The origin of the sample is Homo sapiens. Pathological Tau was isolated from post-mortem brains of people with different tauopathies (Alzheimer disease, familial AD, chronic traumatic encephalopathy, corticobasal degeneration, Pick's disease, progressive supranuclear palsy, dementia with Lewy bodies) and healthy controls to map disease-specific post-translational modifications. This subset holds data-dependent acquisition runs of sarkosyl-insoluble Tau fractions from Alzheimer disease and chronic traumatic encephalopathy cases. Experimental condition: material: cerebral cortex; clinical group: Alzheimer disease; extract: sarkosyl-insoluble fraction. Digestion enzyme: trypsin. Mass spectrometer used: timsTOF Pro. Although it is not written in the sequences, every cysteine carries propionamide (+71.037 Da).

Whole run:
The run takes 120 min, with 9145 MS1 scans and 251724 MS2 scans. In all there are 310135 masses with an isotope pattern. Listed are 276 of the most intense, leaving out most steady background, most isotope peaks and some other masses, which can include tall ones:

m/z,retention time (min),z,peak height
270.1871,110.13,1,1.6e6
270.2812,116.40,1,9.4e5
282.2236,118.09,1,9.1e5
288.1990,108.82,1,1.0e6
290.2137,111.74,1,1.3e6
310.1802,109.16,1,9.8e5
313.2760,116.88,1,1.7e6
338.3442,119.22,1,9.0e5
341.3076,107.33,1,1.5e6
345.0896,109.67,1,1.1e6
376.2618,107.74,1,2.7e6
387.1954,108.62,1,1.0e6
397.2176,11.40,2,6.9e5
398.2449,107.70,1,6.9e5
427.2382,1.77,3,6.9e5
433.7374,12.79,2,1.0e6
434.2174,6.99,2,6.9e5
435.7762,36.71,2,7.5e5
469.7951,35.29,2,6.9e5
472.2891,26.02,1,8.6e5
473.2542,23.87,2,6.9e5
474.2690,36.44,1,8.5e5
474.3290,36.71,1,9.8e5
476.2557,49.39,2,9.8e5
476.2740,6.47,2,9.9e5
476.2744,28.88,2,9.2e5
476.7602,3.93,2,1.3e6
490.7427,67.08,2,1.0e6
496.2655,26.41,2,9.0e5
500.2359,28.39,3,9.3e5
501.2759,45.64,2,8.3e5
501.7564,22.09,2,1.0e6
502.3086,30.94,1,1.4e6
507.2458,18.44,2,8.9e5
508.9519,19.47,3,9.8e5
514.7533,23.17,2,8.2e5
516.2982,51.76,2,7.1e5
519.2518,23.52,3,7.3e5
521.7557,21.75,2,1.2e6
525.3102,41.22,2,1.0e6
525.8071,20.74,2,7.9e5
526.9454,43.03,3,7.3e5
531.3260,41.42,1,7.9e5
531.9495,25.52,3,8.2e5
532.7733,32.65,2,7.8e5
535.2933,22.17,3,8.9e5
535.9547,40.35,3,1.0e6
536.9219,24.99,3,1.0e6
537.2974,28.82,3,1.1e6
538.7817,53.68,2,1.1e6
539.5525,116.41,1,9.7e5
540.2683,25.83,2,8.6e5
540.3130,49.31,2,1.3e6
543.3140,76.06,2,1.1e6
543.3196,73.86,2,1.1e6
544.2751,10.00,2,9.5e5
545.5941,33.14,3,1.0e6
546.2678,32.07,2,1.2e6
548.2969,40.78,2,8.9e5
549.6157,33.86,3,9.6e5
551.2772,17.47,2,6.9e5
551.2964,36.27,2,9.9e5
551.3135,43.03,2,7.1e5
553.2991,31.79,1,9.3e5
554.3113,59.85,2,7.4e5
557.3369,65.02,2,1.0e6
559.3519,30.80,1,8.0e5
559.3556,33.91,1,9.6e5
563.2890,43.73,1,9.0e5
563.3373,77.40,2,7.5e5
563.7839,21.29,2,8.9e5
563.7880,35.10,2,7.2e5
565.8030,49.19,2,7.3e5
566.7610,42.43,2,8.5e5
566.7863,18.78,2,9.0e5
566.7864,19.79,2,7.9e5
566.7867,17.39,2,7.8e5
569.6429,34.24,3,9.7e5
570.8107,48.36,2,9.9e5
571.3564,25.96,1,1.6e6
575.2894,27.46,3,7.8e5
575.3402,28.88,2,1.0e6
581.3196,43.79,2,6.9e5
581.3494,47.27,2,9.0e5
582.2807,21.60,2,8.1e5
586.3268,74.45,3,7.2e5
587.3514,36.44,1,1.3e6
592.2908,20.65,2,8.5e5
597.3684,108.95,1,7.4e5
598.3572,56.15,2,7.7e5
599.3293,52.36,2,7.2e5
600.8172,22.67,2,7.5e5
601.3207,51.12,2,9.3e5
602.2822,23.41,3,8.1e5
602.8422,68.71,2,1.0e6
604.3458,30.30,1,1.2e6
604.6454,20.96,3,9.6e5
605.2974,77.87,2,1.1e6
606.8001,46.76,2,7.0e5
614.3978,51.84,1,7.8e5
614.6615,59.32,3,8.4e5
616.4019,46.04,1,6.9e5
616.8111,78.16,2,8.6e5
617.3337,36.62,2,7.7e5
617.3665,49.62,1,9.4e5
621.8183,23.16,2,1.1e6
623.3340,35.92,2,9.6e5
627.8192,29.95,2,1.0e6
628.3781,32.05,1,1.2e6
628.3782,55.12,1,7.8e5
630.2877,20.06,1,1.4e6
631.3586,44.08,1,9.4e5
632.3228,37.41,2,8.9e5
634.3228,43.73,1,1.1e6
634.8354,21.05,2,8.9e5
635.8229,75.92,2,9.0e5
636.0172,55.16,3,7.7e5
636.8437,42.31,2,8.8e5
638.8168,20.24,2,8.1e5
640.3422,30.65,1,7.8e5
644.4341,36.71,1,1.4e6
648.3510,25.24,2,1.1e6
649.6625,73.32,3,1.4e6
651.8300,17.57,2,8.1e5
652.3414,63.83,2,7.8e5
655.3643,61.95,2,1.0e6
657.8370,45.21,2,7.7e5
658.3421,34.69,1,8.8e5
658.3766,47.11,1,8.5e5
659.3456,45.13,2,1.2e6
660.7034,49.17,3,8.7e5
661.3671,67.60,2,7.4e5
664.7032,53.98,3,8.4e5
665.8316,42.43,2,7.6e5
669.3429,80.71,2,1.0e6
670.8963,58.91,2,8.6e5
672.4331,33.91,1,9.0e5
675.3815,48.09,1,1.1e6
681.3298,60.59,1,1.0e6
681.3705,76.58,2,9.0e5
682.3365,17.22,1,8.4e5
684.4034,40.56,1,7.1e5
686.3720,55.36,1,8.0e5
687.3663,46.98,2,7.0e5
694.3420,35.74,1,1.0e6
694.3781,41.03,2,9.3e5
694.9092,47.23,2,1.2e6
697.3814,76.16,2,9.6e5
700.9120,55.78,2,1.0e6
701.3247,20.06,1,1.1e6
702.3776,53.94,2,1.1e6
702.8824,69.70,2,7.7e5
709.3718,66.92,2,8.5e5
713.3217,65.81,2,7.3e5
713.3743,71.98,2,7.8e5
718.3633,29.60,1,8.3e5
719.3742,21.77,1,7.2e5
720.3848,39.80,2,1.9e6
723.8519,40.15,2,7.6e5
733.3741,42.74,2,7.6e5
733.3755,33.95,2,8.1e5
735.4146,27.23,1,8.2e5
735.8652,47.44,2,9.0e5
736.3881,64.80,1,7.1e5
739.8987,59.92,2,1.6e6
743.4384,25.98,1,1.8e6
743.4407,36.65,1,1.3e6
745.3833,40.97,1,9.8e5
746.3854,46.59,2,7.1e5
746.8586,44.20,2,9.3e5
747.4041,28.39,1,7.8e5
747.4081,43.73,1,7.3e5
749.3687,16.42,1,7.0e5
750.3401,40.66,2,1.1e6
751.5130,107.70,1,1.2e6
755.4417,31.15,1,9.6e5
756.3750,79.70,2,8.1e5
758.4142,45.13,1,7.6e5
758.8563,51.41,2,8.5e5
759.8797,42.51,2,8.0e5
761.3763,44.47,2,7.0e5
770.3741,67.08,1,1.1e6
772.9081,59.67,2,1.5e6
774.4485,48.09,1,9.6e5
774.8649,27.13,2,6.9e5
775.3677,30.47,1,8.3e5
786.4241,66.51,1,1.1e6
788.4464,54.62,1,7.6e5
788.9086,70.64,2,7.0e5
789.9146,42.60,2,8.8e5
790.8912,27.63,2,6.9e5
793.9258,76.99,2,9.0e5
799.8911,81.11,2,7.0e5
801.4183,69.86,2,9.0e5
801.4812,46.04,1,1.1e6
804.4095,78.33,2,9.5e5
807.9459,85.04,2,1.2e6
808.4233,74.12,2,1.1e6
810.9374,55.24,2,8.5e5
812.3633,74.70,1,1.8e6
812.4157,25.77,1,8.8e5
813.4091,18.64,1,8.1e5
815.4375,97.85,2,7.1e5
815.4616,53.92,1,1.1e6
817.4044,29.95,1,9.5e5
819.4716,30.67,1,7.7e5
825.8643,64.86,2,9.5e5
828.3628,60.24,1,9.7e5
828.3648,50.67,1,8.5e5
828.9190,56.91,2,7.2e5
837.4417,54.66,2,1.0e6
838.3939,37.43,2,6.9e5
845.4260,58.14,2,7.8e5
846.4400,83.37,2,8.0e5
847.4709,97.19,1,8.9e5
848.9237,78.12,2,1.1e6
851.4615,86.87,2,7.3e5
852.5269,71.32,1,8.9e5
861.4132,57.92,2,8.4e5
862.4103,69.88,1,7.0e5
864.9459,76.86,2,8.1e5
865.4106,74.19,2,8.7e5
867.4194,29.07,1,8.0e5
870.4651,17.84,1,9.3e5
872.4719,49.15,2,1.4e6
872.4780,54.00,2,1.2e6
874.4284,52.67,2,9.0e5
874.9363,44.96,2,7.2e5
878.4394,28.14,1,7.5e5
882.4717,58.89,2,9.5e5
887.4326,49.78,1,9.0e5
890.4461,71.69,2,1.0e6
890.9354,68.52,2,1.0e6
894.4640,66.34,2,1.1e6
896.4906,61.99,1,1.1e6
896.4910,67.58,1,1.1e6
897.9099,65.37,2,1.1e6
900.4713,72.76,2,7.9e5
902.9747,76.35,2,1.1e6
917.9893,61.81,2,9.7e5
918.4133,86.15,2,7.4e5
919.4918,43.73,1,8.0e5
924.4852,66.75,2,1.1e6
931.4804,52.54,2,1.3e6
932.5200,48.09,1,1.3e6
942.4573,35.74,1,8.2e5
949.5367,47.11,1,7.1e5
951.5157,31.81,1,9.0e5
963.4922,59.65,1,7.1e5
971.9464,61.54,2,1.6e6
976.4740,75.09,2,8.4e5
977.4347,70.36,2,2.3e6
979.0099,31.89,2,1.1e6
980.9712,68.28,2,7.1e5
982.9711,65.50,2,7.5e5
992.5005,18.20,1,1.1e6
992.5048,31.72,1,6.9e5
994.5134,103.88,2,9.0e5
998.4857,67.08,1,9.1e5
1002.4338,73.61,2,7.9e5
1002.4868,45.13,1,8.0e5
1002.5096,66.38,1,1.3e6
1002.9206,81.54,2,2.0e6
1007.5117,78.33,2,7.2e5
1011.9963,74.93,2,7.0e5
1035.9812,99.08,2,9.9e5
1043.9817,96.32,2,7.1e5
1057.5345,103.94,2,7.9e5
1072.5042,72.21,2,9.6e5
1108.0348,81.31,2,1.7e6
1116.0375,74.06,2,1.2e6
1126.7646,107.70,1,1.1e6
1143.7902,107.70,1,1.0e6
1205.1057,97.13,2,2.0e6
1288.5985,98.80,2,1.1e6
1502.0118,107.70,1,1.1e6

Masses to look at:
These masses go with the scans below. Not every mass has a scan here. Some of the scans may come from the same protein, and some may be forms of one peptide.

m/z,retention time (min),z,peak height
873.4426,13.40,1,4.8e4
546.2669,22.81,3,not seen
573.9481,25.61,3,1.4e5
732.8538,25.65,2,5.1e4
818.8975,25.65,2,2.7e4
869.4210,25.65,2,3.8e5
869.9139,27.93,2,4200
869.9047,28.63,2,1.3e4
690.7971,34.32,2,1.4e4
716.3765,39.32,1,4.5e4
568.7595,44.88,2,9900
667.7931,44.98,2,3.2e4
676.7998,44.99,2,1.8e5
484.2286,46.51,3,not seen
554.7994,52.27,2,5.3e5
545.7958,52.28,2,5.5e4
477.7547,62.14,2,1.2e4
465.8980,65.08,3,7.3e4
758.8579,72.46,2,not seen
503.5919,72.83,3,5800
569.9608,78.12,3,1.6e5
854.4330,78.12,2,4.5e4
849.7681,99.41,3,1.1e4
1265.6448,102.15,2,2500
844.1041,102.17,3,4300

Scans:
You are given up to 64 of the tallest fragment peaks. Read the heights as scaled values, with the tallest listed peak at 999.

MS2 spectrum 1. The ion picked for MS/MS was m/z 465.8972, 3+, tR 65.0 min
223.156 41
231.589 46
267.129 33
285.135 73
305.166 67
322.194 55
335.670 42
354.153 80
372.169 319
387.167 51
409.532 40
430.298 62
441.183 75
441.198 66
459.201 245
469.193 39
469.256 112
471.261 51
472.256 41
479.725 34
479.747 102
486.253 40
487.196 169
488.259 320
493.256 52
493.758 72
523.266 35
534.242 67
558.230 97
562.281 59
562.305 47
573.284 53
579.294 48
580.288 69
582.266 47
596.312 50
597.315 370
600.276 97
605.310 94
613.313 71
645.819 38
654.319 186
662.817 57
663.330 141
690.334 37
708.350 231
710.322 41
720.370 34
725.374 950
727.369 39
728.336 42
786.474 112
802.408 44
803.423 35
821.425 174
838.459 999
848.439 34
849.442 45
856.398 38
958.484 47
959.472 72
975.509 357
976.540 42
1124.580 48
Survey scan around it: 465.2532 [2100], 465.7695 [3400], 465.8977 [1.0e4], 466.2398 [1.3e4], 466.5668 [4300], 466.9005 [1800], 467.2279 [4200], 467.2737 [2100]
Putative peptide: ADSFHLQQFFR, 99%
Assignments:
  469.256 y3
  597.315 y4
  725.374 y5
  838.459 y6
  975.509 y7
  488.259 y7++
  605.310 y9++
  662.817 y10++
  558.230 b5
  305.166 y2-NH3
  580.288 y4-NH3
  708.350 y5-NH3
  821.425 y6-NH3
  958.484 y7-NH3
  479.747 y7-NH3++
  596.312 y9-H2O++
  654.319 y10-NH3++
  285.135 internal-FH
  354.153 internal-SFH-H2O
  372.169 internal-SFH
  487.196 internal-DSFH

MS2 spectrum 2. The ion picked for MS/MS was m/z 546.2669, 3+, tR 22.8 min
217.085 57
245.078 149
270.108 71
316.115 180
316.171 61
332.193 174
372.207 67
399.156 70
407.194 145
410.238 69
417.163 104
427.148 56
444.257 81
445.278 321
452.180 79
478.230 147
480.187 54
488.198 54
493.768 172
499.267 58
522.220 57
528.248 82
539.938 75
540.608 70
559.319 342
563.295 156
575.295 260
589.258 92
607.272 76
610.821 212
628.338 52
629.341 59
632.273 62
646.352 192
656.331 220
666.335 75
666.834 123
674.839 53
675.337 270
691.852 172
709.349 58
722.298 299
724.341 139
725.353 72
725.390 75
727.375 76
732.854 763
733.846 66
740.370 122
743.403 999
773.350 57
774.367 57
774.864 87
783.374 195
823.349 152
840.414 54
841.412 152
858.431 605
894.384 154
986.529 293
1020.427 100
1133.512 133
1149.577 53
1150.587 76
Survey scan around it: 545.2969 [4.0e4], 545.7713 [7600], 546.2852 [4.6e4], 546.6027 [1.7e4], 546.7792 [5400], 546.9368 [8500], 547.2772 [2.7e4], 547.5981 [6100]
Putative peptide: ATDEAYKDPSNLQGK, 99%
Assignments:
  332.193 y3
  445.278 y4
  559.319 y5
  646.352 y6
  743.403 y7
  372.207 y7++
  858.431 y8
  986.529 y9
  493.768 y9++
  1149.577 y10
  575.295 y10++
  610.821 y11++
  675.337 y12++
  732.854 y13++
  783.374 y14++
  417.163 b4
  488.198 b5
  894.384 b8
  628.338 y6-H2O
  725.390 y7-H2O
  840.414 y8-H2O
  841.412 y8-NH3
  666.335 y12-H2O++
  666.834 y12-NH3++
  724.341 y13-NH3++
  774.367 y14-H2O++
  774.864 y14-NH3++
  270.108 b3-H2O
  399.156 b4-H2O
  245.078 internal-DE
  316.115 internal-DEA
  407.194 internal-YKD
  478.230 internal-AYKD
  1150.587 y10 M+1

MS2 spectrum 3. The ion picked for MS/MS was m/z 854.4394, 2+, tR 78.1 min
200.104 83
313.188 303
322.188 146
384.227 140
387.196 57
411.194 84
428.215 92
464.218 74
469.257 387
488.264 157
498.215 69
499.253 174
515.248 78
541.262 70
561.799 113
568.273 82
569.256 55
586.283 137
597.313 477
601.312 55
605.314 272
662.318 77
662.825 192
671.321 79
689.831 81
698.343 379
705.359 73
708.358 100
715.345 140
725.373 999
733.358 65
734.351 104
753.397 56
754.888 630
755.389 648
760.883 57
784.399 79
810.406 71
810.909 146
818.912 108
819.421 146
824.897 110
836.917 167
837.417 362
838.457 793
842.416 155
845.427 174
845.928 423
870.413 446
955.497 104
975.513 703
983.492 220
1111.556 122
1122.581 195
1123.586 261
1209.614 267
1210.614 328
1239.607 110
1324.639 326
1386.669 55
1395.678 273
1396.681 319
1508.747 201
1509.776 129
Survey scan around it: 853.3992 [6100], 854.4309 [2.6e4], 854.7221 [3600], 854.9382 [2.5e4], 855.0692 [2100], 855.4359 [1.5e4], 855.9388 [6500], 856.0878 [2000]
Compared with scan 1, this peptide measures about 312.19 Da heavier. Shared peaks include that scan's y3, y4, y5, y6, y7, y7++, y9++ and y10++. Moved by the same mass: that scan's b5 to 870.413 (b8 here).
Putative peptide: AQLADSFHLQQFFR, 99%
Assignments:
  322.188 y2
  469.257 y3
  597.313 y4
  725.373 y5
  838.457 y6
  975.513 y7
  488.264 y7++
  1122.581 y8
  561.799 y8++
  1209.614 y9
  605.314 y9++
  1324.639 y10
  662.825 y10++
  1395.678 y11
  698.343 y11++
  1508.747 y12
  754.888 y12++
  818.912 y13++
  200.104 b2
  313.188 b3
  384.227 b4
  499.253 b5
  586.283 b6
  733.358 b7
  870.413 b8
  983.492 b9
  1111.556 b10
  1239.607 b11
  1386.669 b12
  708.358 y5-NH3
  689.831 y11-NH3++
  810.406 y13-NH3++
  568.273 b6-H2O
  569.256 b6-NH3
  715.345 b7-H2O
  705.359 a7
  842.416 a8
  955.497 a9
  845.427 precursor-H2O++
  845.928 precursor-NH3++
  428.215 internal-QLAD
  755.389 y12++ M+1
  819.421 y13++ M+1
  1123.586 y8 M+1
  1210.614 y9 M+1
  1396.681 y11 M+1

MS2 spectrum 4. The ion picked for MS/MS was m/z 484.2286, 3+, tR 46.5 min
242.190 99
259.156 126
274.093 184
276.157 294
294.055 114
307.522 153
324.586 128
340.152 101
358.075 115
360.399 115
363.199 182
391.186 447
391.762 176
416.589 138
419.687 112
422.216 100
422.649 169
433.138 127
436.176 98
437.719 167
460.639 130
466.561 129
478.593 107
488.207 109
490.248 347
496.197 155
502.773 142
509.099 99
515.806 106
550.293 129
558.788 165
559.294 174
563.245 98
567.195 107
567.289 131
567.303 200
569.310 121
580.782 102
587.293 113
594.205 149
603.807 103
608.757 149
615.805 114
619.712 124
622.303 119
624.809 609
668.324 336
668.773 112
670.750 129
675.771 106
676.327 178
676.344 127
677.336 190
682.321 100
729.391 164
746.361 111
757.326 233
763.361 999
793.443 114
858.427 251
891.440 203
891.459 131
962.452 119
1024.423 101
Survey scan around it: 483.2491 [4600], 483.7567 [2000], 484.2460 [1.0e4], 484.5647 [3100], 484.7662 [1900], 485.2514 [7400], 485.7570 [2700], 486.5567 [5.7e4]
Putative peptide: DSDELKSWVN(+0.98)EK, 99%
Assignments:
  276.157 y2
  391.186 y3
  490.248 y4
  676.327 y5
  763.361 y6
  891.459 y7
  502.773 y8++
  567.289 y9++
  624.809 y10++
  668.324 y11++
  437.719 y7-NH3++
  558.788 y9-NH3++
  615.805 y10-H2O++
  757.326 b7-H2O
  559.294 y9-NH3++ M+1

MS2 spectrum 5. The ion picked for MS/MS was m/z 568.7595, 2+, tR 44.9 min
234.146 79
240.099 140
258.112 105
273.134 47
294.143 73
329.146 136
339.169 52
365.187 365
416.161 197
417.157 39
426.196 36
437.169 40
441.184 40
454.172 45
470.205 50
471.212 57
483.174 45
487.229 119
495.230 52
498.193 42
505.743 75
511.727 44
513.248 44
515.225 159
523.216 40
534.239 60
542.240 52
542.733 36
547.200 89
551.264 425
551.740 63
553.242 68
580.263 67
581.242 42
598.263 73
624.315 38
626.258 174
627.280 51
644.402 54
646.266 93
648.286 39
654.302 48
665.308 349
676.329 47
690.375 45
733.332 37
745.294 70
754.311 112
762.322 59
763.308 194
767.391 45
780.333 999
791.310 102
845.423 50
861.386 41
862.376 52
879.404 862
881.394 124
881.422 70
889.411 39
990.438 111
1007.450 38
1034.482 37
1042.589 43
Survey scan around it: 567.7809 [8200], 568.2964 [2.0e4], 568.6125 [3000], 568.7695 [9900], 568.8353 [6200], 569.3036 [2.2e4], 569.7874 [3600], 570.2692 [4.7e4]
Putative peptide: EQVDNWMSK, 99%
Assignments:
  234.146 y2
  365.187 y3
  551.264 y4
  665.308 y5
  780.333 y6
  879.404 y7
  1007.450 y8
  258.112 b2
  534.239 y4-NH3
  648.286 y5-NH3
  762.322 y6-H2O
  763.308 y6-NH3
  861.386 y7-H2O
  862.376 y7-NH3
  990.438 y8-NH3
  495.230 y8-H2O++
  240.099 b2-H2O
  339.169 b3-H2O
  754.311 b6-H2O
  329.146 internal-VDN
  515.225 internal-VDNW
  547.200 internal-DNWM

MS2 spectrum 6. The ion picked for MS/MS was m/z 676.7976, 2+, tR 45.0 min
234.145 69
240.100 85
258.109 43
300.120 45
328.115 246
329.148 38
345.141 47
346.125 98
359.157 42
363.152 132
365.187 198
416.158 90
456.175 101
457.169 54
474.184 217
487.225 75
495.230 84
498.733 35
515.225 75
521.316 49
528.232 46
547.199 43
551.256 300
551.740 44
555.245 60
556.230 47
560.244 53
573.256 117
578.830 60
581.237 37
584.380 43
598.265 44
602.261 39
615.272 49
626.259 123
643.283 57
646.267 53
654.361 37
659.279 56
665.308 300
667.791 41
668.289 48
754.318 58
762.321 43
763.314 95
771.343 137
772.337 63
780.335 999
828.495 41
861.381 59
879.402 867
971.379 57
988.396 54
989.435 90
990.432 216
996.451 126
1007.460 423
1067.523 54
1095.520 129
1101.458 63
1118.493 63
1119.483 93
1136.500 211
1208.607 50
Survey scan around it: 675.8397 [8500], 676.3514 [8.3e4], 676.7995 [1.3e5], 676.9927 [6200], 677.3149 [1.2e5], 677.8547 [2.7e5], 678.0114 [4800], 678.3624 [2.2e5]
Compared with scan 5, this peptide measures about 216.08 Da heavier. Recurring here: that scan's y2, y3, y5, y6, y7 and y8. Moved by the same mass: that scan's b2 to 474.184 (b4 here).
Putative peptide: DTEQVDNWMSK, 99%
Assignments:
  234.145 y2
  365.187 y3
  665.308 y5
  780.335 y6
  879.402 y7
  1007.460 y8
  1136.500 y9
  346.125 b3
  474.184 b4
  573.256 b5
  988.396 b8
  762.321 y6-H2O
  763.314 y6-NH3
  990.432 y8-NH3
  495.230 y8-H2O++
  1118.493 y9-H2O
  1119.483 y9-NH3
  560.244 y9-NH3++
  328.115 b3-H2O
  456.175 b4-H2O
  555.245 b5-H2O
  556.230 b5-NH3
  971.379 b8-NH3
  667.791 precursor-H2O++
  240.100 internal-EQ-H2O
  258.109 internal-EQ
  329.148 internal-VDN
  359.157 internal-TEQ
  416.158 internal-DNW
  515.225 internal-VDNW
  547.199 internal-DNWM
  668.289 precursor-H2O++ M+1

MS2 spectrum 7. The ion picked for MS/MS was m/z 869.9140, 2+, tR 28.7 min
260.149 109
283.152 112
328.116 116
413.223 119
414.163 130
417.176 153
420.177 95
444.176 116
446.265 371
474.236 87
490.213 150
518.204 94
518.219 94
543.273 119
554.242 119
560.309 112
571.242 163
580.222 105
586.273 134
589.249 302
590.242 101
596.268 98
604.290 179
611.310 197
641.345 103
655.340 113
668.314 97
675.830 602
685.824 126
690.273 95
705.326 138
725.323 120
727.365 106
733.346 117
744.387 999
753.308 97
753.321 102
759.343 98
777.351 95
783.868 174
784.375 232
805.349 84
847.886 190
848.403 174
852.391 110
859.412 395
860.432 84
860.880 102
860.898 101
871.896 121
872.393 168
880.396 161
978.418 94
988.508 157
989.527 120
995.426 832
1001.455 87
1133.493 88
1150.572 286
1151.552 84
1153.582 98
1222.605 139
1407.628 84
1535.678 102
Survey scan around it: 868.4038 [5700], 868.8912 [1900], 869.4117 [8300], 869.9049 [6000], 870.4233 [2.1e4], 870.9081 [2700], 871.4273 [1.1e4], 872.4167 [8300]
Putative peptide: TATDEAYKDPSN(+0.98)LQGK, 75% or TATDEAYKDPSNLQ(+0.98)GK, 20%
Same sequence; the site is what is uncertain.
Assignments (top candidate):
  560.309 y5
  744.387 y7
  859.412 y8
  1150.572 y10
  611.310 y11++
  675.830 y12++
  733.346 y13++
  783.868 y14++
  518.204 b5
  589.249 b6
  880.396 b8
  995.426 b9
  1407.628 b13
  1535.678 b14
  543.273 y5-NH3
  727.365 y7-NH3
  571.242 b6-H2O
  978.418 b9-NH3
  759.343 b14-H2O++
  490.213 a5
  860.898 precursor-H2O++
  784.375 y14++ M+1

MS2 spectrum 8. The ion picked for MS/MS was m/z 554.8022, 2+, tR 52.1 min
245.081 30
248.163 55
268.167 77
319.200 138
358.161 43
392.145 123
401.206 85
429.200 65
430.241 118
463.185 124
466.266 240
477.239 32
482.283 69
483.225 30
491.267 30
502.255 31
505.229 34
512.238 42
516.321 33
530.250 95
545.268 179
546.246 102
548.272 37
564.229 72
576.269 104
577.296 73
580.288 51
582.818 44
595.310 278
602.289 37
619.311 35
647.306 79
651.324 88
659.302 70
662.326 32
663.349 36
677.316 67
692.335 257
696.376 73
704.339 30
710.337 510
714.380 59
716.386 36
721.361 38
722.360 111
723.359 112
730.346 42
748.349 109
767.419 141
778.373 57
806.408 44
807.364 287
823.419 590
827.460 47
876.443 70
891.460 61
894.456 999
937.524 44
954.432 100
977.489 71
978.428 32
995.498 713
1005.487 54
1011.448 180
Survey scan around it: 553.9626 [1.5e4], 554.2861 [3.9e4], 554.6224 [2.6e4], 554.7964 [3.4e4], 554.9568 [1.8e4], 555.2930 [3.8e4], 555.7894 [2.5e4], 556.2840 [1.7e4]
Putative peptide: ITALDEFATK, 99%
Assignments:
  248.163 y2
  319.200 y3
  466.266 y4
  595.310 y5
  710.337 y6
  823.419 y7
  894.456 y8
  995.498 y9
  577.296 y5-H2O
  876.443 y8-H2O
  977.489 y9-H2O
  268.167 b3-H2O
  358.161 internal-LDE
  392.145 internal-DEF
  401.206 internal-TALD
  429.200 internal-ALDE
  463.185 internal-DEFA
  505.229 internal-LDEF
Likely also present: QDLGSPEGIAVDHLGR/3 at m/z 555.29, with y4 482.283, y6 696.376, y7 767.419, y9 937.524

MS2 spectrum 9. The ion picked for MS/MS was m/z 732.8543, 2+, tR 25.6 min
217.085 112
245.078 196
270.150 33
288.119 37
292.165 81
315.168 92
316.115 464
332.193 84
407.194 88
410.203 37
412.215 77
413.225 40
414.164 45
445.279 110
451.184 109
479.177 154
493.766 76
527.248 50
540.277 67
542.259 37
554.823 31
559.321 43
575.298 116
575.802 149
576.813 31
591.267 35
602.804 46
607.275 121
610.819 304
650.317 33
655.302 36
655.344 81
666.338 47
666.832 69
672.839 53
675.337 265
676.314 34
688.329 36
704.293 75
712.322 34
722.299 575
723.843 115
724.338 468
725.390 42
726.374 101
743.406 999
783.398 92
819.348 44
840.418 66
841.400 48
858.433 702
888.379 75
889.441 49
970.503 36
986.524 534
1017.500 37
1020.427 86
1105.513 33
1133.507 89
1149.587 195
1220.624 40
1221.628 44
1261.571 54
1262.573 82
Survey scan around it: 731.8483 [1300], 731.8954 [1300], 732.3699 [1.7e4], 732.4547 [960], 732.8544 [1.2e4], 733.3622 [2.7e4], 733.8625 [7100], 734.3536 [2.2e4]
Relative to scan 2, the neutral mass is about 172.08 Da lighter. Recurring here: scan 2's y7, y8, y9, y9++, y10, y10++, y11++ and y12++. Moved by the same mass: scan 2's b4 to 245.078 (b2 here), b5 to 316.115 (b3 here), b8 to 722.299 (b6 here).
Putative peptide: DEAYKDPSNLQGK, 99%
Assignments:
  332.193 y3
  445.279 y4
  559.321 y5
  743.406 y7
  858.433 y8
  986.524 y9
  493.766 y9++
  1149.587 y10
  575.298 y10++
  1220.624 y11
  610.819 y11++
  675.337 y12++
  245.078 b2
  316.115 b3
  479.177 b4
  607.275 b5
  722.299 b6
  819.348 b7
  1020.427 b9
  1133.507 b10
  1261.571 b11
  315.168 y3-NH3
  725.390 y7-H2O
  726.374 y7-NH3
  840.418 y8-H2O
  841.400 y8-NH3
  666.338 y12-H2O++
  666.832 y12-NH3++
  704.293 b6-H2O
  888.379 b8-H2O
  217.085 a2
  288.119 a3
  451.184 a4
  1105.513 a10
  723.843 precursor-H2O++
  724.338 precursor-NH3++
  292.165 internal-YK
  407.194 internal-YKD
  414.164 internal-DPSN
  540.277 internal-PSNLQ
  575.802 y10++ M+1
  1221.628 y11 M+1
  1262.573 b11 M+1

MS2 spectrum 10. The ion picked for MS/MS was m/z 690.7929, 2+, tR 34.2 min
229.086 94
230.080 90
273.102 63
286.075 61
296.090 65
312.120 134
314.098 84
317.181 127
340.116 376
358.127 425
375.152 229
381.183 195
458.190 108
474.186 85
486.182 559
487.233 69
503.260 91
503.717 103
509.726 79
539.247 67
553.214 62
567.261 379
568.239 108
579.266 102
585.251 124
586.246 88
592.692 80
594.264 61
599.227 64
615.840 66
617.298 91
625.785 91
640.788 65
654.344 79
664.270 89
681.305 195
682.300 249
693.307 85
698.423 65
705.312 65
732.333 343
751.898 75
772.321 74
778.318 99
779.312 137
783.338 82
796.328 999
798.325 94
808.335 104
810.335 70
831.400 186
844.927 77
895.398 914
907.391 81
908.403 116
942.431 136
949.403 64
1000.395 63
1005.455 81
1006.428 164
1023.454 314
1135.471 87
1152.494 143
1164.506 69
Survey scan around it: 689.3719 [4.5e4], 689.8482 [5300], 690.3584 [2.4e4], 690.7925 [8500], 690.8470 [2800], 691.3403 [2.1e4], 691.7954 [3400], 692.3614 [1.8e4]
Putative peptide: DTEQVDNWMS(+27.99)K, 35%
Assignments:
  579.266 y4
  693.307 y5
  808.335 y6
  1164.506 y9
  474.186 b4
  509.726 y8-NH3++

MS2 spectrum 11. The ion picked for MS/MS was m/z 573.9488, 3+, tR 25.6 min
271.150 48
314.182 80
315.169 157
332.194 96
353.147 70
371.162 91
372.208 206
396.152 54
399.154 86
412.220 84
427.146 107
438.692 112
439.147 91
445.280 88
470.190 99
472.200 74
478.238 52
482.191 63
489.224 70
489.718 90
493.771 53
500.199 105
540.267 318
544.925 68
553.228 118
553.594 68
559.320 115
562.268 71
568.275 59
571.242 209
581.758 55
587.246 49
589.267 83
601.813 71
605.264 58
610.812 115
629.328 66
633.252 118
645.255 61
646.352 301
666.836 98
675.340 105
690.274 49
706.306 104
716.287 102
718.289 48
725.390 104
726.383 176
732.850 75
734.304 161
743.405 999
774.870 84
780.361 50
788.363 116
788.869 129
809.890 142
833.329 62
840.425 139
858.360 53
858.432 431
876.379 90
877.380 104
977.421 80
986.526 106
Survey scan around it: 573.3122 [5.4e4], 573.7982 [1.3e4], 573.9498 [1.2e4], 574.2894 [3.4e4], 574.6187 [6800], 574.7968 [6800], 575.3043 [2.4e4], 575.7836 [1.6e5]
Compared with scan 2, this peptide measures about 83.05 Da heavier. Recurring here: scan 2's y7, y7++, y8, y9, y9++, y11++, y12++ and y13++. Shifted by that mass: that scan's b4 to 500.199 (b5 here), b5 to 571.242 (b6 here), b8 to 977.421 (b9 here).
Putative peptide: TAT(-18.01)DEAYKDPSNLQGK, 70% or T(-18.01)ATDEAYKDPSNLQGK, 10% or TATD(-18.01)EAYKDPSNLQGK, 10%
Same sequence; the site is what is uncertain.
Assignments (top candidate):
  332.194 y3
  445.280 y4
  559.320 y5
  646.352 y6
  743.405 y7
  372.208 y7++
  858.432 y8
  986.526 y9
  493.771 y9++
  610.812 y11++
  675.340 y12++
  732.850 y13++
  809.890 y15++
  540.267 y15+++
  371.162 b4
  500.199 b5
  571.242 b6
  734.304 b7
  977.421 b9
  489.224 b9++
  314.182 y3-H2O
  315.169 y3-NH3
  629.328 y6-NH3
  725.390 y7-H2O
  726.383 y7-NH3
  840.425 y8-H2O
  601.813 y11-H2O++
  666.836 y12-NH3++
  353.147 b4-H2O
  482.191 b5-H2O
  553.228 b6-H2O
  716.287 b7-H2O
  706.306 a7
  568.275 precursor-NH3+++
  399.154 internal-AT(-18.01)DE
  412.220 internal-PSNL

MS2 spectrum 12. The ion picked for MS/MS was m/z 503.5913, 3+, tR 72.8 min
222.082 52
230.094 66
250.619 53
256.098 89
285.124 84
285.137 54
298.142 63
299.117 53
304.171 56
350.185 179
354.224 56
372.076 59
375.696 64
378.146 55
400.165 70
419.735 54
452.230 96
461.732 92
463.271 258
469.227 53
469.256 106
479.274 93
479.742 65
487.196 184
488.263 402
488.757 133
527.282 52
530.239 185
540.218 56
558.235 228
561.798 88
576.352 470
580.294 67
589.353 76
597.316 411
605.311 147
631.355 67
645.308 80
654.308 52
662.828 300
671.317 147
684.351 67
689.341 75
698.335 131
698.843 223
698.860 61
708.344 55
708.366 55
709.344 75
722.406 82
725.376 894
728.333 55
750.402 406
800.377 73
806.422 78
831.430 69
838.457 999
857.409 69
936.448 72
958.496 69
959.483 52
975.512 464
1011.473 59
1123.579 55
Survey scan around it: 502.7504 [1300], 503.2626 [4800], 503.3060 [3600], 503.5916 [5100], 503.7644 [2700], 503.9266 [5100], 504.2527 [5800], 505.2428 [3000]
Compared with scan 1, this peptide measures about 113.08 Da heavier. Shared peaks include scan 1's y3, y4, y5, y6, y7, y7++, y9++ and y10++. Shifted by that mass: that scan's b5 to 671.317 (b6 here).
Putative peptide: LADSFHLQQFFR, 99%
Assignments:
  469.256 y3
  597.316 y4
  725.376 y5
  838.457 y6
  419.735 y6++
  975.512 y7
  488.263 y7++
  561.798 y8++
  605.311 y9++
  662.828 y10++
  671.317 b6
  452.230 y3-NH3
  580.294 y4-NH3
  708.344 y5-NH3
  958.496 y7-NH3
  654.308 y10-NH3++
  689.341 y11-H2O++
  285.137 internal-FH
  487.196 internal-DSFH

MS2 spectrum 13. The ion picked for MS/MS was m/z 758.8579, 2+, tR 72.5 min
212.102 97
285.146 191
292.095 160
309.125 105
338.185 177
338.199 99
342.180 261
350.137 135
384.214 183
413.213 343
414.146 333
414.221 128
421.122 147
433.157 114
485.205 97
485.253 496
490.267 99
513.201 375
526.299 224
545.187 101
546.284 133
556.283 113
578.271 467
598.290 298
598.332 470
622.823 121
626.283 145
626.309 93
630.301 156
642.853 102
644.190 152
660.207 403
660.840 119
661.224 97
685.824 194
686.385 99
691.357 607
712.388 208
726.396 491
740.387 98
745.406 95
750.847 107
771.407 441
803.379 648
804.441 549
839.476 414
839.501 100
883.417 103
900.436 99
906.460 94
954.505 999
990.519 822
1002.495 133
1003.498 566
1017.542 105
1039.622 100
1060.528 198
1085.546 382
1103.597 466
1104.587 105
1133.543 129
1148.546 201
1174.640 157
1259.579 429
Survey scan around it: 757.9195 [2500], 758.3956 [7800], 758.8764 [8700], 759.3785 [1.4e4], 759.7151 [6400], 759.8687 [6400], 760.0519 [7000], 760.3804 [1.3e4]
Putative peptide: EQCMDLQLFYR, 99%
Assignments:
  338.185 y2
  485.253 y3
  598.332 y4
  726.396 y5
  839.476 y6
  954.505 y7
  1085.546 y8
  1259.579 y9
  630.301 y9++
  685.824 y10-NH3++
  414.146 b3-H2O
  545.187 b4-H2O
  660.207 b5-H2O
  421.122 internal-CMD

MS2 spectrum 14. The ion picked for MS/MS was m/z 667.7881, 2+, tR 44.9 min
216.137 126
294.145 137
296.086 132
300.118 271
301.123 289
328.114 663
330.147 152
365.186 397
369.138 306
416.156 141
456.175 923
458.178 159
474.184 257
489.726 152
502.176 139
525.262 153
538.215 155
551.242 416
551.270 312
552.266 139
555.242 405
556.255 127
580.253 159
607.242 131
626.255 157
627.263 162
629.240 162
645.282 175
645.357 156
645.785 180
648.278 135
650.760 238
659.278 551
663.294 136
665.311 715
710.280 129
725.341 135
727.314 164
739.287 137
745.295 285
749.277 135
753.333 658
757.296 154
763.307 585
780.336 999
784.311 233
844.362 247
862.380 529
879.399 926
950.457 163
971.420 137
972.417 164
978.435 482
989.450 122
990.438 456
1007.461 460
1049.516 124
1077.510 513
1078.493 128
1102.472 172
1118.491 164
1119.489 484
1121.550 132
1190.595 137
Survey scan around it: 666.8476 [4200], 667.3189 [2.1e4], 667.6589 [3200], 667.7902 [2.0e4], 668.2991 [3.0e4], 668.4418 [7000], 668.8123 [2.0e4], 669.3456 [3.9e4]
Putative peptide: DT(-18.01)EQVDNWMSK, 35% or DTE(-18.01)QVDNWMSK, 25% or D(-18.01)TEQVDNWMSK, 25%
Same sequence; the site is what is uncertain.
Assignments (top candidate):
  365.186 y3
  551.270 y4
  665.311 y5
  780.336 y6
  879.399 y7
  1007.461 y8
  328.114 b3
  456.175 b4
  555.242 b5
  784.311 b7
  216.137 y2-H2O
  648.278 y5-NH3
  763.307 y6-NH3
  862.380 y7-NH3
  989.450 y8-H2O
  990.438 y8-NH3
  1118.491 y9-H2O
  1119.489 y9-NH3
  538.215 b5-NH3
  300.118 a3
  659.278 precursor-NH3++
  416.156 internal-DNW

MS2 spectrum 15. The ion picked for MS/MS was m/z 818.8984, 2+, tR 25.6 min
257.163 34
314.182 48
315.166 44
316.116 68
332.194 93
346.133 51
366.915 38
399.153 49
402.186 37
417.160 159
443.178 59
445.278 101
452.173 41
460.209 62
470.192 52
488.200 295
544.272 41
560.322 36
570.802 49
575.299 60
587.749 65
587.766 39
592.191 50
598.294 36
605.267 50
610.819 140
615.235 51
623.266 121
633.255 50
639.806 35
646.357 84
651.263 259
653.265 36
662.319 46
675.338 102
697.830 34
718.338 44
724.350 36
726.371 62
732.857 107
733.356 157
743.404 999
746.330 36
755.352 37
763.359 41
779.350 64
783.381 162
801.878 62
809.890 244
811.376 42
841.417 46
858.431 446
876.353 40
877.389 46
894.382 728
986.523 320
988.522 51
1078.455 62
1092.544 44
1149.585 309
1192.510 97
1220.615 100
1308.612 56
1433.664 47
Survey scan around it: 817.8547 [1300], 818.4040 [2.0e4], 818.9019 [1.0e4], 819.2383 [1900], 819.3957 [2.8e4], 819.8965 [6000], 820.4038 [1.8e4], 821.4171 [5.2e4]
Same neutral mass as scan 2, in a different charge state, but 3 min later. Recurring here: scan 2's y8, y9, y10, y10++, y11++, y12++, y13++ and y14++.
Putative peptide: ATDEAYKDPSNLQGK, 99%
Assignments:
  332.194 y3
  445.278 y4
  646.357 y6
  743.404 y7
  858.431 y8
  986.523 y9
  1149.585 y10
  575.299 y10++
  1220.615 y11
  610.819 y11++
  675.338 y12++
  732.857 y13++
  783.381 y14++
  417.160 b4
  488.200 b5
  651.263 b6
  779.350 b7
  894.382 b8
  1078.455 b10
  1192.510 b11
  1433.664 b13
  314.182 y3-H2O
  315.166 y3-NH3
  726.371 y7-NH3
  841.417 y8-NH3
  724.350 y13-NH3++
  399.153 b4-H2O
  470.192 b5-H2O
  633.255 b6-H2O
  587.749 b11-H2O++
  623.266 a6
  809.890 precursor-H2O++
  316.116 internal-DEA
  733.356 y13++ M+1

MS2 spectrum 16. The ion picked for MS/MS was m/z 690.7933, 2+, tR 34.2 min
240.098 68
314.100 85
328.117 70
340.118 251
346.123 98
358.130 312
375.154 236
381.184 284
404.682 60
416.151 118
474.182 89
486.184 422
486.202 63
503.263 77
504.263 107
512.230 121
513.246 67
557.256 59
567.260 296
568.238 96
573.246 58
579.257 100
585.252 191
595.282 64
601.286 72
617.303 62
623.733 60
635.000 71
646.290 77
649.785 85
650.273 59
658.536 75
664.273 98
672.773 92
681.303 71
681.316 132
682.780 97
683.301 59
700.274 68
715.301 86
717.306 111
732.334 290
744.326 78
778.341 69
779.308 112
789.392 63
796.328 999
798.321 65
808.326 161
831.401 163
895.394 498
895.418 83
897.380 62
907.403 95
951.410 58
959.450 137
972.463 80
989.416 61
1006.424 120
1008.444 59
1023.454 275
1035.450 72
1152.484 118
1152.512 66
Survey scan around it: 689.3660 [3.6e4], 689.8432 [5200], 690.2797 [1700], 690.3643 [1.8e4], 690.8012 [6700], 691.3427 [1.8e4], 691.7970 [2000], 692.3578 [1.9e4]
Putative peptide: DTEQVDNWMS(+27.99)K, 35%
Assignments:
  579.257 y4
  808.326 y6
  907.403 y7
  1035.450 y8
  346.123 b3
  474.182 b4
  573.246 b5
  328.117 b3-H2O

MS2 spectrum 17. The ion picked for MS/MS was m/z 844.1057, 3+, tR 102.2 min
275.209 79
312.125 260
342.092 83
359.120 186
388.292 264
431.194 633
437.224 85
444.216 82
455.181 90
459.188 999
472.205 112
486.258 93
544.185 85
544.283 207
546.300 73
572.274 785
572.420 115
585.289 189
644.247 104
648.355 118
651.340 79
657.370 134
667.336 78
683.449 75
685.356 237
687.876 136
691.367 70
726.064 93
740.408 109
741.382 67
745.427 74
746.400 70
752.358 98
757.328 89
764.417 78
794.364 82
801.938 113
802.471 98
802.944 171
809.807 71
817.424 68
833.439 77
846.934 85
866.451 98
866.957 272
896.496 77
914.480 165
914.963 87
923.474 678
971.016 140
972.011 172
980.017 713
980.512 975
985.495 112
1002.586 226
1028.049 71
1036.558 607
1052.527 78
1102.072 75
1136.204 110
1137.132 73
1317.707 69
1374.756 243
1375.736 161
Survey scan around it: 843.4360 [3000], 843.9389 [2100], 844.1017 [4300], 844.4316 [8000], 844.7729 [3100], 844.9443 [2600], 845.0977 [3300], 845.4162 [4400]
Putative peptide: (-17.03)-QEAFLLNEDLGDSLDSVEALLKK, 99%
Assignments:
  275.209 y2
  388.292 y3
  572.420 y5
  1002.586 y9
  1317.707 y12
  1374.756 y13
  687.876 y13++
  801.938 y15++
  866.451 y16++
  923.474 y17++
  980.017 y18++
  1036.558 y19++
  312.125 b3
  459.188 b4
  572.274 b5
  685.356 b6
  683.449 y6-H2O
  914.480 y17-H2O++
  914.963 y17-NH3++
  971.016 y18-H2O++
  1028.049 y19-NH3++
  667.336 b6-H2O
  431.194 a4
  359.120 internal-NED
  472.205 internal-LNED
  980.512 y18++ M+1

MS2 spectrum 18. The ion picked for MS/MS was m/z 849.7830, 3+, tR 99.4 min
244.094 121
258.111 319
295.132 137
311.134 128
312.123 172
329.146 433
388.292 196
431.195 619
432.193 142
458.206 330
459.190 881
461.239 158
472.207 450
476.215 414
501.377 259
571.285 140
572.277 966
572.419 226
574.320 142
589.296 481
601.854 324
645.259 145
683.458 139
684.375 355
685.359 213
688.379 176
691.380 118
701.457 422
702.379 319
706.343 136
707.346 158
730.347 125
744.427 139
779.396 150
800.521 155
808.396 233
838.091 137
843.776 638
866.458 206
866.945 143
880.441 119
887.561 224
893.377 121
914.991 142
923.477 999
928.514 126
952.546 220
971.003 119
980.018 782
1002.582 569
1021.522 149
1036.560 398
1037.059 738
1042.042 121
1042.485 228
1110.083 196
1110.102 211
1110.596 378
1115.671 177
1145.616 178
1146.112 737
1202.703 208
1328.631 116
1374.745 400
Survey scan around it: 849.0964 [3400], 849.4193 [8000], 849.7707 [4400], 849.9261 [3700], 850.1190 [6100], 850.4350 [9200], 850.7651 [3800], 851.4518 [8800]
Against scan 17, this peptide measures about 17.03 Da heavier. Recurring here: that scan's y3, y5, y9, y13, y16++, y17++, y18++ and y19++. Shifted by that mass: scan 17's b4 to 476.215, b5 to 589.296, b6 to 702.379.
Putative peptide: QEAFLLNEDLGDSLDSVEALLKK, 99%
Assignments:
  388.292 y3
  501.377 y4
  572.419 y5
  701.457 y6
  800.521 y7
  887.561 y8
  1002.582 y9
  1115.671 y10
  1202.703 y11
  601.854 y11++
  1374.745 y13
  744.427 y14++
  866.458 y16++
  923.477 y17++
  980.018 y18++
  1036.560 y19++
  1110.102 y20++
  1145.616 y21++
  258.111 b2
  329.146 b3
  476.215 b4
  589.296 b5
  702.379 b6
  971.003 y18-H2O++
  311.134 b3-H2O
  312.123 b3-NH3
  458.206 b4-H2O
  459.190 b4-NH3
  571.285 b5-H2O
  572.277 b5-NH3
  684.375 b6-H2O
  685.359 b6-NH3
  1042.485 b9-H2O
  843.776 precursor-H2O+++
  244.094 internal-NE
  461.239 internal-EAFL
  472.207 internal-LNED
  1037.059 y19++ M+1
  1110.596 y20++ M+1

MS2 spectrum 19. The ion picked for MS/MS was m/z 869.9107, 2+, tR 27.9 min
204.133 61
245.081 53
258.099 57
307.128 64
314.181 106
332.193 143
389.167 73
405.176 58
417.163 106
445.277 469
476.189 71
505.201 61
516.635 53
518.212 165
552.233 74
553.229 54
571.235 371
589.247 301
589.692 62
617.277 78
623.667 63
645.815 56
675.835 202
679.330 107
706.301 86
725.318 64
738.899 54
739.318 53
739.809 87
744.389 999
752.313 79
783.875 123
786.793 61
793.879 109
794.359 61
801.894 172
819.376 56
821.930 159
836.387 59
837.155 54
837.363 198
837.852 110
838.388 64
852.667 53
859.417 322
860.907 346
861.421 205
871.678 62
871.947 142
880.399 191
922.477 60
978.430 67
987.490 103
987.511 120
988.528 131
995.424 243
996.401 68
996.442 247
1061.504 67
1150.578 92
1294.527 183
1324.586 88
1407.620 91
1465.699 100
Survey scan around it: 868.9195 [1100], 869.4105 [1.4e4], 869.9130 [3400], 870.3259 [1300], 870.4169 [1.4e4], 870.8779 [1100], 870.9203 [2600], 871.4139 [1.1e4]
Relative to scan 15, this peptide measures about 102.02 Da heavier. Shared peaks include that scan's y3 and y4. Moved by the same mass, divided by the ion's charge: scan 15's b11 to 1294.527 (b12 here), y13++ to 783.875 (y14++ here).
Putative peptide: TATDEAYKDPSN(+0.98)LQGK, 99%
Assignments:
  204.133 y2
  332.193 y3
  445.277 y4
  744.389 y7
  859.417 y8
  987.511 y9
  1150.578 y10
  675.835 y12++
  1465.699 y13
  783.875 y14++
  819.376 y15++
  389.167 b4
  518.212 b5
  589.247 b6
  752.313 b7
  880.399 b8
  995.424 b9
  1294.527 b12
  1407.620 b13
  314.181 y3-H2O
  571.235 b6-H2O
  860.907 precursor-H2O++
  417.163 internal-ATDE

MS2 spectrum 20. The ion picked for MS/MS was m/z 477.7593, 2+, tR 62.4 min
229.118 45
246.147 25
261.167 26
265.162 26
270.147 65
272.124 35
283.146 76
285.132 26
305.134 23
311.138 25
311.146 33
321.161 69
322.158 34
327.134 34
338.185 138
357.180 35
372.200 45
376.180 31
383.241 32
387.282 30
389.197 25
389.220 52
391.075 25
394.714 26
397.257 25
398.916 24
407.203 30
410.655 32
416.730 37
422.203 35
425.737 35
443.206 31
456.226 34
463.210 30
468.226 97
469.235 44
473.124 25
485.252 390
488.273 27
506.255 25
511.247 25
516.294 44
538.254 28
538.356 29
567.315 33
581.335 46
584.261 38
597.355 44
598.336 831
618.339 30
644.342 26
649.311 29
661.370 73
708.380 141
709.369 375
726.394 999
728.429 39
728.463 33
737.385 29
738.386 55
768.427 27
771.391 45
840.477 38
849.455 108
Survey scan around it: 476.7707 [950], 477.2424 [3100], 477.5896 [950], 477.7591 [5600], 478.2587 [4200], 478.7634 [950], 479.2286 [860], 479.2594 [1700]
Relative to scan 13, the neutral mass is about 562.20 Da lighter. Shared peaks include scan 13's y2, y3, y4 and y5.
Putative peptide: DLQLFYR, 95%
Assignments:
  338.185 y2
  485.252 y3
  598.336 y4
  726.394 y5
  229.118 b2
  357.180 b3
  321.161 y2-NH3
  468.226 y3-NH3
  709.369 y5-NH3
  469.235 precursor-NH3++
  283.146 internal-FY-CO
  311.138 internal-FY
  389.220 internal-QLF

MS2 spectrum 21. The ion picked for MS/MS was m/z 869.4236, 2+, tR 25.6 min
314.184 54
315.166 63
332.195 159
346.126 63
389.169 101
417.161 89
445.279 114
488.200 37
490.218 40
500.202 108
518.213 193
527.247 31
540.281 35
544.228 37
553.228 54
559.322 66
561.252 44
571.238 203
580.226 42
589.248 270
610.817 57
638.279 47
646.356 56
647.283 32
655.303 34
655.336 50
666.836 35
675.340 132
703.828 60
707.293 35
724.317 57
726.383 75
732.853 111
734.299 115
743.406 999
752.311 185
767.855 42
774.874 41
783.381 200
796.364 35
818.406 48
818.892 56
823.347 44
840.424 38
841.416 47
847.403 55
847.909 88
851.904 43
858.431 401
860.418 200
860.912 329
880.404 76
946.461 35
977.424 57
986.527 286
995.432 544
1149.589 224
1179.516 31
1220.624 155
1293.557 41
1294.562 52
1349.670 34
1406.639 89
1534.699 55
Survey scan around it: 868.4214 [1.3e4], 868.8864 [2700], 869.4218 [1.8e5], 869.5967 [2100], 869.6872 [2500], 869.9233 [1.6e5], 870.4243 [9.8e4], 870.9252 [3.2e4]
Against scan 19, this peptide measures about 0.97 Da lighter. Recurring here: scan 19's b4, b5, b6, b7, b8, b9, y3 and y4. Shifted by that mass: that scan's b12 to 1293.557, b13 to 1406.639, y7 to 743.406, y8 to 858.431, y9 to 986.527.
Putative peptide: TATDEAYKDPSNLQGK, 99%
Assignments:
  332.195 y3
  445.279 y4
  559.322 y5
  646.356 y6
  743.406 y7
  858.431 y8
  986.527 y9
  1149.589 y10
  1220.624 y11
  610.817 y11++
  1349.670 y12
  675.340 y12++
  732.853 y13++
  783.381 y14++
  818.892 y15++
  389.169 b4
  518.213 b5
  589.248 b6
  752.311 b7
  880.404 b8
  995.432 b9
  1179.516 b11
  1293.557 b12
  647.283 b12++
  1406.639 b13
  703.828 b13++
  1534.699 b14
  767.855 b14++
  796.364 b15++
  314.184 y3-H2O
  315.166 y3-NH3
  726.383 y7-NH3
  840.424 y8-H2O
  841.416 y8-NH3
  666.836 y12-NH3++
  774.874 y14-NH3++
  500.202 b5-H2O
  571.238 b6-H2O
  734.299 b7-H2O
  977.424 b9-H2O
  638.279 b12-H2O++
  490.218 a5
  561.252 a6
  724.317 a7
  860.418 precursor-H2O++
  860.912 precursor-NH3++
  346.126 internal-TDE
  417.161 internal-ATDE
  540.281 internal-PSNLQ
  1294.562 b12 M+1

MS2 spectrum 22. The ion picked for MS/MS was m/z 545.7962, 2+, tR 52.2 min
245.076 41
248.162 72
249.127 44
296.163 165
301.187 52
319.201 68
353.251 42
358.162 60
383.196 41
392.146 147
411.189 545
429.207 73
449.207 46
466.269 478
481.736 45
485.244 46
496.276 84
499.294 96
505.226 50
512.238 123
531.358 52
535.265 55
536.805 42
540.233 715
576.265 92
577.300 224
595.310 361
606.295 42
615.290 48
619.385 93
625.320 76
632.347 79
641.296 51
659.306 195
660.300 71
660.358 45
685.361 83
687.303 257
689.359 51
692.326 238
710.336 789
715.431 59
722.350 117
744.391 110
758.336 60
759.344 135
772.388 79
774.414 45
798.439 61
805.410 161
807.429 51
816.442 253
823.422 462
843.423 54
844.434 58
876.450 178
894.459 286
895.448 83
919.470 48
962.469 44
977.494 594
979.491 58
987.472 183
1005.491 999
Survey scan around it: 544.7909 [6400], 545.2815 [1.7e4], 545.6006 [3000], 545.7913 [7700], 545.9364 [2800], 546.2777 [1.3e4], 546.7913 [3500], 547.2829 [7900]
Compared with scan 8, this peptide measures about 18.01 Da lighter. The peaks in common include that scan's y2, y3, y4, y5, y6, y7 and y8. Shifted by that mass: scan 8's y9 to 977.494.
Putative peptide: IT(-18.01)ALDEFATK, 90%
Assignments:
  248.162 y2
  319.201 y3
  466.269 y4
  595.310 y5
  710.336 y6
  823.422 y7
  894.459 y8
  977.494 y9
  496.276 b5
  625.320 b6
  772.388 b7
  843.423 b8
  301.187 y3-H2O
  577.300 y5-H2O
  692.326 y6-H2O
  805.410 y7-H2O
  876.450 y8-H2O
  744.391 a7
  245.076 internal-DE
  358.162 internal-LDE
  383.196 internal-T(-18.01)ALD
  392.146 internal-DEF
  449.207 internal-EFAT
  844.434 b8 M+1

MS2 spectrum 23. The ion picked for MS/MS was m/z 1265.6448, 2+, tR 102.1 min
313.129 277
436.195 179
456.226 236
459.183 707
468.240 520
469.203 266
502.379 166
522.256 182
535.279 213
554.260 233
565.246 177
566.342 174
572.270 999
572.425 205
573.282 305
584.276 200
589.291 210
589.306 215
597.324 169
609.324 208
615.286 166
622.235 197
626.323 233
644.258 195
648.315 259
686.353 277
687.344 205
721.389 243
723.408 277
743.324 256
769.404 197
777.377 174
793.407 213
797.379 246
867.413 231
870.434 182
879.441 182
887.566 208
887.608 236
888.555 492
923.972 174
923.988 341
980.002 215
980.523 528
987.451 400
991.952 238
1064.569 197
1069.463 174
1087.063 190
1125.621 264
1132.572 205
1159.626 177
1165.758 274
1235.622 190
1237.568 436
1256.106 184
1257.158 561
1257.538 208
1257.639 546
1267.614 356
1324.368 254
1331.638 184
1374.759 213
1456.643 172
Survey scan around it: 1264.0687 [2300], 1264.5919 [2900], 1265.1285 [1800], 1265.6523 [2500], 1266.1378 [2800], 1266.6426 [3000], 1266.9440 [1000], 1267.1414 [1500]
Same neutral mass as scan 17, in a different charge state and at about the same time. Recurring here: that scan's b4, b5, y13 and y18++.
Putative peptide: (-17.03)-QEAFLLNEDLGDSLDSVEALLKK, 60%
Assignments:
  887.566 y8
  1374.759 y13
  980.002 y18++
  459.183 b4
  572.270 b5
  793.407 y15-NH3++
  554.260 b5-H2O
  1257.158 precursor-NH3++

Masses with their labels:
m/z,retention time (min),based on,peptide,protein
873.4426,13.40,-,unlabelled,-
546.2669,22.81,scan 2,ATDEAYKDPSNLQGK,SPTAN1
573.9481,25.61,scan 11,TAT(-18.01)DEAYKDPSNLQGK (site uncertain),SPTAN1
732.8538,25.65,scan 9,DEAYKDPSNLQGK,SPTAN1
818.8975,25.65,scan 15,ATDEAYKDPSNLQGK,SPTAN1
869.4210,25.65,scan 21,TATDEAYKDPSNLQGK,SPTAN1
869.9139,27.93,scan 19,TATDEAYKDPSN(+0.98)LQGK,SPTAN1
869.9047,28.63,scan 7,TATDEAYKDPSN(+0.98)LQGK (site uncertain),SPTAN1
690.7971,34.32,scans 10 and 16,DTEQVDNWMS(+27.99)K (only a guess),"SPTAN1, if the peptide is right"
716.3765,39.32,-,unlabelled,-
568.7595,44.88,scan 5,EQVDNWMSK,SPTAN1
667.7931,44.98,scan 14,DT(-18.01)EQVDNWMSK (site uncertain),SPTAN1
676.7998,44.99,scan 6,DTEQVDNWMSK,SPTAN1
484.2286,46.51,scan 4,DSDELKSWVN(+0.98)EK,SPTAN1
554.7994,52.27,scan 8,ITALDEFATK,SPTAN1
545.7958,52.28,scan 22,IT(-18.01)ALDEFATK,SPTAN1
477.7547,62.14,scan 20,DLQLFYR,SPTAN1
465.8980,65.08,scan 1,ADSFHLQQFFR,SPTAN1
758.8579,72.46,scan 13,EQCMDLQLFYR,SPTAN1
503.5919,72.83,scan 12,LADSFHLQQFFR,SPTAN1
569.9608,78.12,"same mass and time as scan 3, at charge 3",AQLADSFHLQQFFR,SPTAN1
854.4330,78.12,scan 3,AQLADSFHLQQFFR,SPTAN1
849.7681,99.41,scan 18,QEAFLLNEDLGDSLDSVEALLKK,SPTAN1
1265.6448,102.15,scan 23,(-17.03)-QEAFLLNEDLGDSLDSVEALLKK (uncertain),"SPTAN1, if the peptide is right"
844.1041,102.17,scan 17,(-17.03)-QEAFLLNEDLGDSLDSVEALLKK,SPTAN1

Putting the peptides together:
- Scans 1, 2, 3, 4, 5, 6, 7, 8, 9, 11, 12, 13, 14, 15, 17, 18, 19, 20, 21 and 22: 13 peptides of Spectrin alpha chain, non-erythrocytic 1 (SPTAN1, Q13813). These scans cover residues 464-508, 523-532, 567-592 and 595-610 of its 2472 residues. Scans 10, 16 and 23 may belong here too.